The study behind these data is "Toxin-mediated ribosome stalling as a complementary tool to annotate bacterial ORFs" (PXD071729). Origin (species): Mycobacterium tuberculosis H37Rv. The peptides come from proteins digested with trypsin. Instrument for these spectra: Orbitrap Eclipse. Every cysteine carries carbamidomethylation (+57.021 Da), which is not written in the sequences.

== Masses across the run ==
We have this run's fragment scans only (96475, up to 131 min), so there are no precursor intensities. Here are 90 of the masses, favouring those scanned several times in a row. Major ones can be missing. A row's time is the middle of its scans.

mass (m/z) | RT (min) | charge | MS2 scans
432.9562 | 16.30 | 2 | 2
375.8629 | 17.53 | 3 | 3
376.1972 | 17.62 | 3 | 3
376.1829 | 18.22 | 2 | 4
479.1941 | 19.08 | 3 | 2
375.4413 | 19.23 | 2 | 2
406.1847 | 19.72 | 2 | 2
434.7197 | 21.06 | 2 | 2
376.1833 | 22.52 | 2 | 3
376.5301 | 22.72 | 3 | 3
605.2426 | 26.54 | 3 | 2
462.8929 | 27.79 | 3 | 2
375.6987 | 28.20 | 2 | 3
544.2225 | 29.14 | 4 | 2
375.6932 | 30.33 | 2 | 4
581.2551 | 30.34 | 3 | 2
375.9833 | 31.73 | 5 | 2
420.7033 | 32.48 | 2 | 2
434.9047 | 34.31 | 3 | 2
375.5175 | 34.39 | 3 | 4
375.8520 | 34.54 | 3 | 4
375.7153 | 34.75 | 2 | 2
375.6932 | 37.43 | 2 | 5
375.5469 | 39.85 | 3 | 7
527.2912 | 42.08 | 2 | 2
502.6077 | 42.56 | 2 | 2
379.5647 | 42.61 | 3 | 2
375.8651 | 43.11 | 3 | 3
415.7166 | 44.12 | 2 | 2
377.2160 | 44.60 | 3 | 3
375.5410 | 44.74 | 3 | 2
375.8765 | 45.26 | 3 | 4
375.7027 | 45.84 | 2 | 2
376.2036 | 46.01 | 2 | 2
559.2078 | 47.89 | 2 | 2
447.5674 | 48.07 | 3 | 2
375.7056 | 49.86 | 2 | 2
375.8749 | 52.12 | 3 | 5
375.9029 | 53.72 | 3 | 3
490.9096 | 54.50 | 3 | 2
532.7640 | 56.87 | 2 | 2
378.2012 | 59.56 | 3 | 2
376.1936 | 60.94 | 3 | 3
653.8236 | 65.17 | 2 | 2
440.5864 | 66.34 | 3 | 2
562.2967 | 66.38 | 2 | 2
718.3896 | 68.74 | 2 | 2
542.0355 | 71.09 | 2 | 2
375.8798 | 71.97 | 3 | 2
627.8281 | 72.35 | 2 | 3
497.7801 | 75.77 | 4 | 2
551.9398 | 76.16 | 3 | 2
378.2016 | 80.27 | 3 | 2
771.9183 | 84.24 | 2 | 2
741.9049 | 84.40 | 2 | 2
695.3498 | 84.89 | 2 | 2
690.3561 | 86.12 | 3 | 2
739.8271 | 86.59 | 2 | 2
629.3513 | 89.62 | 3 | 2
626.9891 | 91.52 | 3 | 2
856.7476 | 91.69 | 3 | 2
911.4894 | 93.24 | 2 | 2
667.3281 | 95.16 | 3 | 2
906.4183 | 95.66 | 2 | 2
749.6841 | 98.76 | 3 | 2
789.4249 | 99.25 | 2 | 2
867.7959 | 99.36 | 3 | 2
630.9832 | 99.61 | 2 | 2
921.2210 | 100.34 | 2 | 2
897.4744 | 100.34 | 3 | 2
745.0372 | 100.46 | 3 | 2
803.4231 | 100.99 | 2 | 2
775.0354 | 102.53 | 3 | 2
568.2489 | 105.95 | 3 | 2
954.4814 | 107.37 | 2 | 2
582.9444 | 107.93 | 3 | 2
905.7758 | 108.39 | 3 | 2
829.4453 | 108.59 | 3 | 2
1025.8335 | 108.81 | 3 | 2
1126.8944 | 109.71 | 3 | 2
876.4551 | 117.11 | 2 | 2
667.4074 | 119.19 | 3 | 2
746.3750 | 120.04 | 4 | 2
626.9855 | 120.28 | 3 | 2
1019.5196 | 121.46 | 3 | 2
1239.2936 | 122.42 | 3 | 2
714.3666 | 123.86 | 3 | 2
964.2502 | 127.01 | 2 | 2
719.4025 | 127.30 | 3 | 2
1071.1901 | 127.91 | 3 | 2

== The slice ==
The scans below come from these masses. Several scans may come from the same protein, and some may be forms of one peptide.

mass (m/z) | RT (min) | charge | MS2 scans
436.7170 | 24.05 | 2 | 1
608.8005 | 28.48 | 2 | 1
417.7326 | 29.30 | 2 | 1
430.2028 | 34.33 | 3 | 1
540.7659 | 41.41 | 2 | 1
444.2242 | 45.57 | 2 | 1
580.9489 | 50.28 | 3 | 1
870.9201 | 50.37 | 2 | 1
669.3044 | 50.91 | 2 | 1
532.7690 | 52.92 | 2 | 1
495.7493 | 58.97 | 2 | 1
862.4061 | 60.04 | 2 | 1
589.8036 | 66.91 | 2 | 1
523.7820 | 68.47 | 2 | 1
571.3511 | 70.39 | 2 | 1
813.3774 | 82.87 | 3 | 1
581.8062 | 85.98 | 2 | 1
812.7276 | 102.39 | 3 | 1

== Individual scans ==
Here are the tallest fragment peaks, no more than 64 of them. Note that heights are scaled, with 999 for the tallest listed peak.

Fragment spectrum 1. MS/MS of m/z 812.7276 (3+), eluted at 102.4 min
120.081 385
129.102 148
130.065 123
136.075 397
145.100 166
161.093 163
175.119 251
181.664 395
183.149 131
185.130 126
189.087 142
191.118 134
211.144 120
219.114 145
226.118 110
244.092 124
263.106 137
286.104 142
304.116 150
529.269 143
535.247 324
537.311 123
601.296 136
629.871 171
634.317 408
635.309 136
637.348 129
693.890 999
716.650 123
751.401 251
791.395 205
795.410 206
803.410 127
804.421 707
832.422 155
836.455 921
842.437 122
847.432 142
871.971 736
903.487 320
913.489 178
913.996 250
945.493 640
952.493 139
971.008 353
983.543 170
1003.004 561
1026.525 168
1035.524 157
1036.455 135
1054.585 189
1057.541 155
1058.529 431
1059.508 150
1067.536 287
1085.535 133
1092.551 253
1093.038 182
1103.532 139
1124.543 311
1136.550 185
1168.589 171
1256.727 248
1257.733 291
Best match: TSDQDM[+15.9949]AGLDLRDVVGIVSGSER - confident
Protein: Long-chain-fatty-acid--AMP ligase FadD26 (fadD26, P9WQ43)
Labelled peaks:
y(13)++	693.890
y(16)++	836.455
y(17)++	871.971
y(8)	804.421
y(18)++	945.493
y(19)++	1003.004
y(20)-NH3++	1058.529
y(6)	634.317
y(19)-CH4SO++	971.008
y(5)	535.247
y(9)	903.487
y(21)++	1124.543
y(21)-CH4SO++	1092.551
y(1)	175.119
y(14)++	751.401
y(18)-CH4SO++ iso1	913.996
parent-CH4SO+++	791.395
y(18)-CH4SO++	913.489
a(2)	161.093
b(3)	304.116
b(2)	189.087
b(3)-H2O	286.104
y(12)++	637.348
internal DQ	244.092

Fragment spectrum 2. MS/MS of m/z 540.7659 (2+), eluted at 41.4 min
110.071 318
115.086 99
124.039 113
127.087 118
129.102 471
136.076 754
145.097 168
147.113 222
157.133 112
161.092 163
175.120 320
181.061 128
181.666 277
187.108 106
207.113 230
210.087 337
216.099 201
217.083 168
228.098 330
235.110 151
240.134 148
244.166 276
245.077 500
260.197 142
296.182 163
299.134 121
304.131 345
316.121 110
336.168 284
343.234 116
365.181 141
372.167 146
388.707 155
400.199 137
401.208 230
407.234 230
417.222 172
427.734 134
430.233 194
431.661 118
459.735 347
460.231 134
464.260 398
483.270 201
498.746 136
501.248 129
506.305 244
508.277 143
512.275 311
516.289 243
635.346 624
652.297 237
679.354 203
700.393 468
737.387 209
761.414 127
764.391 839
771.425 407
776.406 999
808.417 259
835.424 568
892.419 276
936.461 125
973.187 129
Best match: GSTAEEVM[+15.9949]LK - confident
Protein: Long-chain-fatty-acid--AMP ligase FadD26 (fadD26, P9WQ43)
Labelled peaks:
y(6)	764.391
y(5)	635.346
y(7)	835.424
y(1)-H2O	129.102
y(6)-CH4SO	700.393
y(7)-CH4SO	771.425
y(8)-H2O++	459.735
b(3)-H2O	228.098
y(4)	506.305
y(3)	407.234
y(1)	147.113
y(2)	260.197
y(8)-NH3++	460.231
b(4)-H2O	299.134
y(3)-CH4SO	343.234

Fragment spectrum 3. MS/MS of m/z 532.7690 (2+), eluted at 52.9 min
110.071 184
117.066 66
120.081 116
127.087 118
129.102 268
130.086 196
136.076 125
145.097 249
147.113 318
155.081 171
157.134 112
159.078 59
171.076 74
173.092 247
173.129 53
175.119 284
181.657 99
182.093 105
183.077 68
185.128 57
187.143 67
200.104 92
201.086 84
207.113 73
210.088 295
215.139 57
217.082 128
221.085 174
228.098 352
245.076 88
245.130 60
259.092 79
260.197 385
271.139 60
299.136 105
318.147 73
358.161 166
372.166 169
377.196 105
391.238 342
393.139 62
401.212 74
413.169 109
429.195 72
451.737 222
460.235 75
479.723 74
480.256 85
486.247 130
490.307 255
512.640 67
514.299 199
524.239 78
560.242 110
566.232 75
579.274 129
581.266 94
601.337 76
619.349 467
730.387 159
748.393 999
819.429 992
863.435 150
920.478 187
Relative to scan 2, this peptide measures about 15.99 Da lighter. Recurring here: scan 2's y(1) and y(2). Shifted by that mass: scan 2's y(3) to 391.238, y(4) to 490.307, y(5) to 619.349, y(6) to 748.393, y(7) to 819.429.
Best match: GSTAEEVMLK - confident
Protein: Long-chain-fatty-acid--AMP ligase FadD26 (fadD26, P9WQ43)
Labelled peaks:
y(6)	748.393
y(7)	819.429
y(5)	619.349
y(2)	260.197
b(3)-H2O	228.098
y(3)	391.238
y(1)	147.113
y(1)-H2O	129.102
y(4)	490.307
internal TA-CO	145.097
internal TA	173.092
y(8)-H2O++	451.737
y(1)-NH3	130.086
y(8)	920.478
internal TA-H2O	155.081
internal EEV	358.161
y(6)-H2O	730.387
b(4)-H2O	299.136
internal AE	201.086
internal EE	259.092
y(5)-H2O	601.337
y(7)-H2O++	401.212
internal AEEV	429.195
internal AE-H2O	183.077
a(2)	117.066
internal ML	245.130

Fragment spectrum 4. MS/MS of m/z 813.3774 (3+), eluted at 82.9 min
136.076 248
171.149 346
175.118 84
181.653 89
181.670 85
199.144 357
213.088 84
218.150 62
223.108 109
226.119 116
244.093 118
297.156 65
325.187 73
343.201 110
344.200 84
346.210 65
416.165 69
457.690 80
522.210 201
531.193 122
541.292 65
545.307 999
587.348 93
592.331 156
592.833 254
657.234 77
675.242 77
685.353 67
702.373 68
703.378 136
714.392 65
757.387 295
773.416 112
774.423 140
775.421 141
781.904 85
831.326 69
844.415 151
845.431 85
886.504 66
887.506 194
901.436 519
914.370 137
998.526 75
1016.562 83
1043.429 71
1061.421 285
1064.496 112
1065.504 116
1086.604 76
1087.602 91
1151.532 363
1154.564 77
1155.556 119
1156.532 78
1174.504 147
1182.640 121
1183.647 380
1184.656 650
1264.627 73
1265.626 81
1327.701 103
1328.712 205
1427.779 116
Best match: PCGTDGSVGTELISYGSPDPSSVR - confident
Protein: Long-chain-fatty-acid--AMP ligase FadD26 (fadD26, P9WQ43)
Labelled peaks:
y(5)	545.307
y(9)	901.436
y(11)	1151.532
y(7)	757.387
b(11)	1061.421
immonium Y	136.076
y(8)	844.415
b(12)	1174.504
b(10)-H2O	914.370
b(5)	531.193
y(10) iso1	1065.504
y(10)	1064.496
y(1)	175.118
y(12) iso1	1265.626
b(7)	675.242
b(7)-H2O	657.234
y(12)	1264.627
b(11)-H2O	1043.429
b(4)	416.165
b(9)	831.326

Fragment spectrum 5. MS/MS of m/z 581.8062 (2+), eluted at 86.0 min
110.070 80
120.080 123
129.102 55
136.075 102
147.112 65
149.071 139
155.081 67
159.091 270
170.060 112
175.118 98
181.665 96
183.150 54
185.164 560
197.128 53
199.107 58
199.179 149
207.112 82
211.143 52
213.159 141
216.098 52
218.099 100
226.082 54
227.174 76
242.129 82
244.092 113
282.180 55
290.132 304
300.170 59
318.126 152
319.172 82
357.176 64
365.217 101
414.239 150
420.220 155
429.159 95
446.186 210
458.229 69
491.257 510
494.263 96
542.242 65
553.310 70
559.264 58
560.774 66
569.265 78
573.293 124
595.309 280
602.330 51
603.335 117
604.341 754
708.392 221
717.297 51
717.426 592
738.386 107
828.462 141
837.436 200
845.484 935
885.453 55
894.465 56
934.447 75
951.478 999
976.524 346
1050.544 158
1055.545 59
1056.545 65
Best match: WMQLLATSGR - confident
Protein: Long-chain-fatty-acid--AMP ligase FadD26 (fadD26, P9WQ43)
Labelled peaks:
y(8)	845.484
y(6)	604.341
y(7)	717.426
y(5)	491.257
y(9)	976.524
a(2)	290.132
immonium W	159.091
b(3)	446.186
y(4)	420.220
b(2)	318.126
y(8)-H2O++	414.239
internal LL-CO	199.179
y(8)-NH3	828.462
parent-NH3++	573.293
y(1)	175.118
b(3)-NH3	429.159
y(3)	319.172
internal LL	227.174
b(4)-NH3	542.242
b(4)	559.264

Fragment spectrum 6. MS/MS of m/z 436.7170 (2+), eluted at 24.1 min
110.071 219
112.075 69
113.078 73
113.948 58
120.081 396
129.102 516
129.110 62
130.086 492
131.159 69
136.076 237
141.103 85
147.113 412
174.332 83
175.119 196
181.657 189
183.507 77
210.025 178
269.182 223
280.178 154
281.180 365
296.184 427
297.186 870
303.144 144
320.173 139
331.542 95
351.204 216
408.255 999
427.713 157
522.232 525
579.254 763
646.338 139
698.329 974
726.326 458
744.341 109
Best match: YRSDGFK - confident
Protein: Long-chain-fatty-acid--AMP ligase FadD26 (fadD26, P9WQ43)
Labelled peaks:
a(6)	698.329
b(5)	579.254
b(4)	522.232
y(1)-H2O	129.102
y(1)-NH3	130.086
b(6)	726.326
y(1)	147.113
immonium F	120.081
immonium Y	136.076
y(3)	351.204
parent-H2O++	427.713
b(2)-NH3	303.144
b(2)	320.173

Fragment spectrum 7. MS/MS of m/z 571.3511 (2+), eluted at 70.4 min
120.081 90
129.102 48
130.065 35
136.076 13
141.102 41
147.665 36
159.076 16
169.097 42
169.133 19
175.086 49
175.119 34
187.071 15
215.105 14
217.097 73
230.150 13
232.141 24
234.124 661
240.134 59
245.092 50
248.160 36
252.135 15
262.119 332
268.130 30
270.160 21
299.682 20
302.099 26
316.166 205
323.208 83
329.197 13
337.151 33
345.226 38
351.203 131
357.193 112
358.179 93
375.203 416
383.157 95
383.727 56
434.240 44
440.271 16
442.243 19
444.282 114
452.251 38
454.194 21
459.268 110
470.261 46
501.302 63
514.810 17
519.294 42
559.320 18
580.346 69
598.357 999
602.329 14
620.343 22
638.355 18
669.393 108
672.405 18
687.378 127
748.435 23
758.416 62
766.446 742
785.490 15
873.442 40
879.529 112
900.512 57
Best match: IKDLLIVDGR - likely; IKDLVIIDGR - unlikely
Different peptides fit this precursor.
Protein: Long-chain-fatty-acid--AMP ligase FadD26 (fadD26, P9WQ43), if the peptide is right
Labelled peaks under the best match:
y(8)	900.512
y(1)	175.119
y(2)	232.141
y(6)	672.405
y(5)	559.320
y(9)++	514.810
y(7)	785.490
Another precursor seems to contribute: NFLPAPGPVTK, 2+, precursor 570.82. Ions: y(2) 248.160, b(2) 262.119, b(3) 375.203, y(4) 444.282, y(5) 501.302, y(6) 598.357, y(7) 669.393, y(8) 766.446, y(9) 879.529

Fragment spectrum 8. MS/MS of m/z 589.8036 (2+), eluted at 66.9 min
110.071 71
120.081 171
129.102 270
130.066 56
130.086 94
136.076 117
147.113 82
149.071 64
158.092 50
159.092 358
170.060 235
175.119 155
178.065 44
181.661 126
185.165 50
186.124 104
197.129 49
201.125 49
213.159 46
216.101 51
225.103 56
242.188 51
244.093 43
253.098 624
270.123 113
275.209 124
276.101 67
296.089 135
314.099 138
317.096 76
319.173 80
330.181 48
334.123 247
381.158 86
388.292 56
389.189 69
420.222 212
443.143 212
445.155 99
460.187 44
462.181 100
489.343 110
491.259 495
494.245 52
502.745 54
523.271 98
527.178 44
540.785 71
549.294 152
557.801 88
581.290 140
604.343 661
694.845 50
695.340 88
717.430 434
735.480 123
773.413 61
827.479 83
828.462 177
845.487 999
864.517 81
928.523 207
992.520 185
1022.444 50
Relative to scan 5, the neutral mass is about 15.99 Da heavier. Recurring here: that scan's y(1), y(3), y(4), y(5), y(6), y(7) and y(8). Moved by the same mass: scan 5's b(2) to 334.123, b(3) to 462.181, y(9) to 992.520.
Best match: WM[+15.9949]QLLATSGR - confident
Protein: Long-chain-fatty-acid--AMP ligase FadD26 (fadD26, P9WQ43)
Labelled peaks:
y(8)	845.487
y(6)	604.343
y(5)	491.259
y(7)	717.430
immonium W	159.092
b(2)	334.123
y(4)	420.222
y(9)-CH4SO	928.523
y(9)	992.520
y(8)-NH3	828.462
y(1)	175.119
parent-NH3++	581.290
b(2)-CH4SO	270.123
b(3)	462.181
b(3)-NH3	445.155
parent-CH4SO++	557.801
y(8)-H2O	827.479
y(3)	319.173
internal M[+15.9949]QL	389.189
internal M[+15.9949]Q	276.101
y(1)-NH3	158.092

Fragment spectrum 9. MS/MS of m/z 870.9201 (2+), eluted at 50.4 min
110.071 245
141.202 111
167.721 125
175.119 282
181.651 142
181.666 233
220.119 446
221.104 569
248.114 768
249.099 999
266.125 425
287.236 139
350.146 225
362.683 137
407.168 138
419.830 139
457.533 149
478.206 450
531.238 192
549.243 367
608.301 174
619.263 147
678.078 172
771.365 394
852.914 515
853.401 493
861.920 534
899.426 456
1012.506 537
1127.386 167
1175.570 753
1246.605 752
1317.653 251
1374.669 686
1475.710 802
Best match: QHTGAAYLQYTSGSTR - confident
Protein: Long-chain-fatty-acid--AMP ligase FadD26 (fadD26, P9WQ43)
Labelled peaks:
b(2)-NH3	249.099
y(14)	1475.710
b(2)-H2O	248.114
y(10)	1175.570
y(11)	1246.605
y(13)	1374.669
y(9)	1012.506
parent-H2O++	861.920
y(8)	899.426
b(5)-NH3	478.206
b(2)	266.125
y(7)	771.365
b(6)-NH3	549.243
y(1)	175.119
y(12)	1317.653
immonium H	110.071
b(3)-NH3	350.146
y(6)	608.301
b(4)-NH3	407.168

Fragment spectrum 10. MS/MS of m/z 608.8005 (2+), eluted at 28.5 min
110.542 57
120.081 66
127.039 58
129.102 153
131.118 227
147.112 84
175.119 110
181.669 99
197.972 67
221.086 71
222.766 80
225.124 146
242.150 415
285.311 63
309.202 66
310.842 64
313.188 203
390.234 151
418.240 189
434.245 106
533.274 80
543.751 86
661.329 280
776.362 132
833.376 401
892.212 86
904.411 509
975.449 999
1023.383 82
Best match: LQAAGDGADATAR - confident
Protein: Possible conserved transmembrane protein (Rv0544c, O06410)
Labelled peaks:
y(11)	975.449
y(10)	904.411
b(2)	242.150
y(9)	833.376
y(7)	661.329
b(3)	313.188
y(4)	418.240
b(2)-NH3	225.124
y(8)	776.362
y(1)	175.119
y(12)-NH3++	543.751
y(5)	533.274

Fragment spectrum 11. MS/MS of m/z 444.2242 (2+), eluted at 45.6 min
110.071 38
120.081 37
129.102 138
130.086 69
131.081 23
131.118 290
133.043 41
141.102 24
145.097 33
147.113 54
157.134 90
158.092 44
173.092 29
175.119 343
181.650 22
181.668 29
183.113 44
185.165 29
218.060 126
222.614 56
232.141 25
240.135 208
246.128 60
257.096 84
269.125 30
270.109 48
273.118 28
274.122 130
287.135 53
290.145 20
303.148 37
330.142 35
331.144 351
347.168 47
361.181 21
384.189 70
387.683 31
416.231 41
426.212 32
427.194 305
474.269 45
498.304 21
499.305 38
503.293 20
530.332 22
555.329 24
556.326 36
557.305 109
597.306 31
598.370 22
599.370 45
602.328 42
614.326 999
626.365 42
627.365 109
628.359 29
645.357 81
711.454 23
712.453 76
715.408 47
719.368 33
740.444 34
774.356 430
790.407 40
Best match: LCGLPGDR - confident
Protein: Long-chain-fatty-acid--AMP ligase FadD26 (fadD26, P9WQ43)
Labelled peaks:
y(6)	614.326
y(7)	774.356
b(3)	331.144
y(1)	175.119
y(4)-NH3	427.194
b(2)	274.122
internal CG	218.060
y(5)	557.305
a(2)	246.128
y(4)++	222.614
internal PGD	270.109
y(3)	347.168
y(1)-NH3	158.092
immonium C(cam)	133.043
a(3)	303.148
y(3)-NH3	330.142
y(4)-H2O	426.212
y(7)++	387.683
y(2)-NH3	273.118
y(2)	290.145

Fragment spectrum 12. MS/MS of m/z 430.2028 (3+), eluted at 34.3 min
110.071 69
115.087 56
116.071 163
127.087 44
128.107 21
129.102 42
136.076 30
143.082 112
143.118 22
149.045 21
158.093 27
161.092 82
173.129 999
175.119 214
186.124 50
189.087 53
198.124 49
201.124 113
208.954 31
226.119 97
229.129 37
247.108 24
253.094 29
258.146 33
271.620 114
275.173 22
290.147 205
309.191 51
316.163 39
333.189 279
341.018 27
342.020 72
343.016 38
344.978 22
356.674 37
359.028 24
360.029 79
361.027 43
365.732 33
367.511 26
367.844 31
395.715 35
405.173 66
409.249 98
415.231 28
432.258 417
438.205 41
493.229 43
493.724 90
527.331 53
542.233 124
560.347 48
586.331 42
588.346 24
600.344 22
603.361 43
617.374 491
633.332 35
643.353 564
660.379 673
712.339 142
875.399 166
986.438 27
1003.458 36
Best match: STPQYGIHDDR - confident
Protein: Long-chain-fatty-acid--AMP ligase FadD26 (fadD26, P9WQ43)
Labelled peaks:
y(1)	175.119
y(2)	290.147
y(7)	875.399
y(6)	712.339
y(4)	542.233
y(4)++	271.620
y(8)-NH3++	493.724
a(2)	161.092
immonium H	110.071
y(3)	405.173
b(2)	189.087
y(8)-H2O++	493.229
y(7)++	438.205
y(6)++	356.674
y(8)	1003.458
a(3)	258.146
y(9)+++ iso1	367.844
immonium Y	136.076
y(1)-NH3	158.093
y(8)-NH3	986.438
y(9)+++	367.511

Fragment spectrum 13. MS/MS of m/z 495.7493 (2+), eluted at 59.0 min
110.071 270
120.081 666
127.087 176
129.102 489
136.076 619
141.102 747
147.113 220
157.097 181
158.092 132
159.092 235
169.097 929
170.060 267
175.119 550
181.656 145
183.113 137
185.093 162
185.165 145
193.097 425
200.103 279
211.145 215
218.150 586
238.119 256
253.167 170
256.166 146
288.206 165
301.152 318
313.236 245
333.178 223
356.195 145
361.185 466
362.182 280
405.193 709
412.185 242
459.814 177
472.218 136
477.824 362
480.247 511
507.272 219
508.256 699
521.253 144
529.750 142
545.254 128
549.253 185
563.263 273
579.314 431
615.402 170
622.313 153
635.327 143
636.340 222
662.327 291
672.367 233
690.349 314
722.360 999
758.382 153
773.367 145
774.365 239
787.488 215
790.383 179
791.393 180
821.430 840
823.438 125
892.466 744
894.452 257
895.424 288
Best match: [-17.0265]-QTAQVFDAK - confident
Protein: Long-chain-fatty-acid--AMP ligase FadD26 (fadD26, P9WQ43)
Labelled peaks:
immonium F	120.081
y(2)	218.150
y(4)	480.247
y(1)-H2O	129.102
y(5)	579.314
y(6)-NH3	690.349
b(4)	412.185
y(3)	333.178
y(1)	147.113
a(2)	185.093

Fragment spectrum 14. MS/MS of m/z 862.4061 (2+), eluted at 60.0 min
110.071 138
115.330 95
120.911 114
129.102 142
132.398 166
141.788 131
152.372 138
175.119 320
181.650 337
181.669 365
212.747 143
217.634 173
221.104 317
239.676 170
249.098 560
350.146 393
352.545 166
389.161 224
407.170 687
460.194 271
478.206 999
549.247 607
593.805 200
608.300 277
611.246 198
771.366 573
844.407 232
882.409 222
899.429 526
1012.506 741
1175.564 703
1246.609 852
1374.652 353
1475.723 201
Relative to scan 9, this peptide measures about 17.03 Da lighter. The peaks in common include scan 9's y(6), y(7), y(8), y(9), y(10), y(11), y(13) and y(14). Shifted by that mass: scan 9's b(2) to 249.098.
Best match: [-17.0265]-QHTGAAYLQYTSGSTR - confident
Protein: Long-chain-fatty-acid--AMP ligase FadD26 (fadD26, P9WQ43)
Labelled peaks:
b(5)	478.206
y(11)	1246.609
y(9)	1012.506
y(10)	1175.564
b(4)	407.170
b(6)	549.247
y(7)	771.366
b(2)	249.098
y(8)	899.429
b(3)	350.146
y(13)	1374.652
y(1)	175.119
a(2)	221.104
y(6)	608.300
b(5)-H2O	460.194
b(4)-H2O	389.161
y(8)-NH3	882.409
y(14)	1475.723
immonium H	110.071

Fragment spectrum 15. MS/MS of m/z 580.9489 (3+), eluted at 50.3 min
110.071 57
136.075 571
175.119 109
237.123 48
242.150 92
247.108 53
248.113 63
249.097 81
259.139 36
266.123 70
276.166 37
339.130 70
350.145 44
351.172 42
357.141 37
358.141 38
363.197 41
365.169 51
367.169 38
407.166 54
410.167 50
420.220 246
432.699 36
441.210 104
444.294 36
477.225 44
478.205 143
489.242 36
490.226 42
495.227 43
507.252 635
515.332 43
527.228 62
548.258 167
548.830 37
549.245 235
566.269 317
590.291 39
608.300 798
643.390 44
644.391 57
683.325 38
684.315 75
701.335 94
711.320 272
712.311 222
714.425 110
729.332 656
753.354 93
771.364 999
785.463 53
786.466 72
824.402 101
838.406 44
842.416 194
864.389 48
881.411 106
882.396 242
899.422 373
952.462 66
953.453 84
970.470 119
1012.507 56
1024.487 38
Same neutral mass as scan 9, in a different charge state and at about the same time. Recurring here: scan 9's b(2), y(1), y(6), y(7), y(8) and y(9).
Best match: QHTGAAYLQYTSGSTR - confident
Protein: Long-chain-fatty-acid--AMP ligase FadD26 (fadD26, P9WQ43)
Labelled peaks:
y(7)	771.364
y(6)	608.300
b(7)	729.332
y(5)	507.252
immonium Y	136.075
y(8)	899.422
b(6)	566.269
b(7)-H2O	711.320
y(4)	420.220
y(8)-NH3	882.396
b(6)-NH3	549.245
b(7)-NH3	712.311
b(8)	842.416
b(6)-H2O	548.258
b(5)-NH3	478.205
b(9)	970.470
y(1)	175.119
y(8)-H2O	881.411
y(8)-H2O++	441.210
b(8)-H2O	824.402
a(7)	701.335
y(7)-H2O	753.354
internal LQ	242.150
b(9)-NH3	953.453
b(2)-NH3	249.097
b(2)	266.123
b(9)-H2O	952.462
b(2)-H2O	248.113
immonium H	110.071
y(9)	1012.507
b(4)-NH3	407.166
b(7)++	365.169
b(5)-H2O	477.225
b(3)-NH3	350.145
b(5)	495.227
y(5)-NH3	490.226
y(3)	363.197
y(6)-H2O	590.291
b(3)	367.169
y(2)	276.166
y(2)-NH3	259.139
y(5)-H2O	489.242

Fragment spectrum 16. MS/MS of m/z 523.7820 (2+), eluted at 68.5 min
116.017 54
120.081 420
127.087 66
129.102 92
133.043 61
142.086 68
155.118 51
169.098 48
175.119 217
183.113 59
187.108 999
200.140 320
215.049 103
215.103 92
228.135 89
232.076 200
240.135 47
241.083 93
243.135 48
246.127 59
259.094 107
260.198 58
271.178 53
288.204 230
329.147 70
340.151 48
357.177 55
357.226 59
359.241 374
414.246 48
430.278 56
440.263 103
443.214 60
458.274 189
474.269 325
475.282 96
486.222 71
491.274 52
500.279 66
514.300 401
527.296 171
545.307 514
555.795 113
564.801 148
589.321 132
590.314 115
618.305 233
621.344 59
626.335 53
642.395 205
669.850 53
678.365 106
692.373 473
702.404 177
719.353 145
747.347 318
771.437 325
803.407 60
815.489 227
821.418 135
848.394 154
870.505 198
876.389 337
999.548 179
Best match: ACIIAEELK - probable
Protein: Long-chain-fatty-acid--AMP ligase FadD26 (fadD26, P9WQ43)
Labelled peaks:
y(7)	815.489
b(2)	232.076
y(6)	702.404
y(5)	589.321
y(1)-H2O	129.102
immonium C(cam)	133.043
y(2)	260.198
Another precursor seems to contribute: RVTTCEEFADALR, 3+, precursor 523.26. Ions: y(1) 175.119, y(2) 288.204, b(3) 357.226, y(3) 359.241, b(4) 458.274, y(4) 474.269, y(5) 545.307, b(5) 618.305, y(6) 692.373, b(6) 747.347, y(7) 821.418, b(7) 876.389

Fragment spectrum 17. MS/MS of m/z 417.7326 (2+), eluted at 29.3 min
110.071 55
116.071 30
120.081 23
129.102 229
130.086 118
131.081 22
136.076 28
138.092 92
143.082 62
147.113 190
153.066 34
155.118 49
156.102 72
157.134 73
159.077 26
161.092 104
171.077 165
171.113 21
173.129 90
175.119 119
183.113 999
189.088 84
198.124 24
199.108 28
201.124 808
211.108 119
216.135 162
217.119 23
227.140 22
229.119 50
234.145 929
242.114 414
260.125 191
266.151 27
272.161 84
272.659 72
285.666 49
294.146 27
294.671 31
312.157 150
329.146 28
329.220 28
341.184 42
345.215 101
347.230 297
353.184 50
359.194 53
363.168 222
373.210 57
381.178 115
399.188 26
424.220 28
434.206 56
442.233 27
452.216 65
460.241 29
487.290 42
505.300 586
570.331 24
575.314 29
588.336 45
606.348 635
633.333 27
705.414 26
Best match: EVTSAISK - confident
Protein: Long-chain-fatty-acid--AMP ligase FadD26 (fadD26, P9WQ43) (or a close relative)
Labelled peaks:
y(2)	234.145
a(2)	201.124
y(6)	606.348
y(5)	505.300
internal TSA-H2O	242.114
y(3)	347.230
y(1)-H2O	129.102
internal TSA	260.125
y(1)	147.113
internal TS-H2O	171.077
y(2)-H2O	216.135
b(3)-H2O	312.157
b(2)-H2O	211.108
y(1)-NH3	130.086
internal TS-CO	161.092
internal SAI	272.161
internal TS	189.088
internal TSAI	373.210
internal VTSA	359.194
b(2)	229.119
y(6)-H2O	588.336
y(5)-H2O	487.290
y(6)-H2O++	294.671
y(3)-H2O	329.220
y(7)	705.414
internal SA	159.077
b(4)-H2O	399.188
y(2)-NH3	217.119
internal SA-CO	131.081

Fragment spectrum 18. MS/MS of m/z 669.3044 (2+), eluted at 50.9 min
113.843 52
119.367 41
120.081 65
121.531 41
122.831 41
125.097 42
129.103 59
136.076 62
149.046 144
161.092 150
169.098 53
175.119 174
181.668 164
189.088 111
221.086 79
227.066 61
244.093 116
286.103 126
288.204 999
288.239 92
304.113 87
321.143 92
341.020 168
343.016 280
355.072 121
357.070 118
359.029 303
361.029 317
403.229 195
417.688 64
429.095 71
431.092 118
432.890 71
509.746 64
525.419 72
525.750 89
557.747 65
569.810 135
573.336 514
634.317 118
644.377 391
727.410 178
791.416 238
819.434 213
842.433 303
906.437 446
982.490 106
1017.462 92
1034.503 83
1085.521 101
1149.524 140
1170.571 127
Compared with scan 1, the neutral mass is about 1098.57 Da lighter. Recurring here: that scan's b(2), b(3) and y(1).
Best match: TSDQDM[+15.9949]AGLDLR - confident
Protein: Long-chain-fatty-acid--AMP ligase FadD26 (fadD26, P9WQ43)
Labelled peaks:
y(2)	288.204
y(5)	573.336
y(8)	906.437
y(6)	644.377
y(8)-CH4SO	842.433
y(7)	791.416
y(3)	403.229
y(7)-CH4SO	727.410
y(1)	175.119
a(2)	161.092
y(10)	1149.524
b(3)-H2O	286.103
internal DQ	244.093
b(2)	189.088
y(10)-CH4SO	1085.521
y(9)-NH3	1017.462
b(3)	304.113
y(9)	1034.503

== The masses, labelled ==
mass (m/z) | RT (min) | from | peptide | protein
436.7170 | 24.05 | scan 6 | YRSDGFK | fadD26
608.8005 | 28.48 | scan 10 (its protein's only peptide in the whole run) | LQAAGDGADATAR | Possible conserved transmembrane protein (O06410) (rests on one peptide)
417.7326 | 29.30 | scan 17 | EVTSAISK | fadD26 (or a close relative)
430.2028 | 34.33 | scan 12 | STPQYGIHDDR | fadD26
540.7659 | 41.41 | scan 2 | GSTAEEVM[+15.9949]LK | fadD26
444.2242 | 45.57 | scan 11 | LCGLPGDR | fadD26
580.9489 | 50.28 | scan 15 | QHTGAAYLQYTSGSTR | fadD26
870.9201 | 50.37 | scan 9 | QHTGAAYLQYTSGSTR | fadD26
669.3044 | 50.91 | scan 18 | TSDQDM[+15.9949]AGLDLR | fadD26
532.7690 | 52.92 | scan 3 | GSTAEEVMLK | fadD26
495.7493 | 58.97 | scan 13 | [-17.0265]-QTAQVFDAK | fadD26
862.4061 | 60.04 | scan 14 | [-17.0265]-QHTGAAYLQYTSGSTR | fadD26
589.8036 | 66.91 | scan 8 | WM[+15.9949]QLLATSGR | fadD26
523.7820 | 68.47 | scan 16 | ACIIAEELK | fadD26
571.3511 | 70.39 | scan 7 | IKDLLIVDGR (uncertain) | fadD26, if the peptide is right
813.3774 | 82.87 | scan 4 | PCGTDGSVGTELISYGSPDPSSVR | fadD26
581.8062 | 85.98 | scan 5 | WMQLLATSGR | fadD26
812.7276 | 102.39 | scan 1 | TSDQDM[+15.9949]AGLDLRDVVGIVSGSER | fadD26

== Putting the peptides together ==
- Scans 1, 2, 3, 4, 5, 6, 8, 9, 11, 12, 13, 14, 15, 16, 17 and 18: 12 peptides of Long-chain-fatty-acid--AMP ligase FadD26 (fadD26, P9WQ43). These scans cover residues 50-66, 95-105, 163-178, 254-263, 280-302, 364-387, 422-430, 514-523, 530-537 and 571-577 of its 583 residues. 1 of the peptides could also come from a close relative. Scan 7 may belong here too.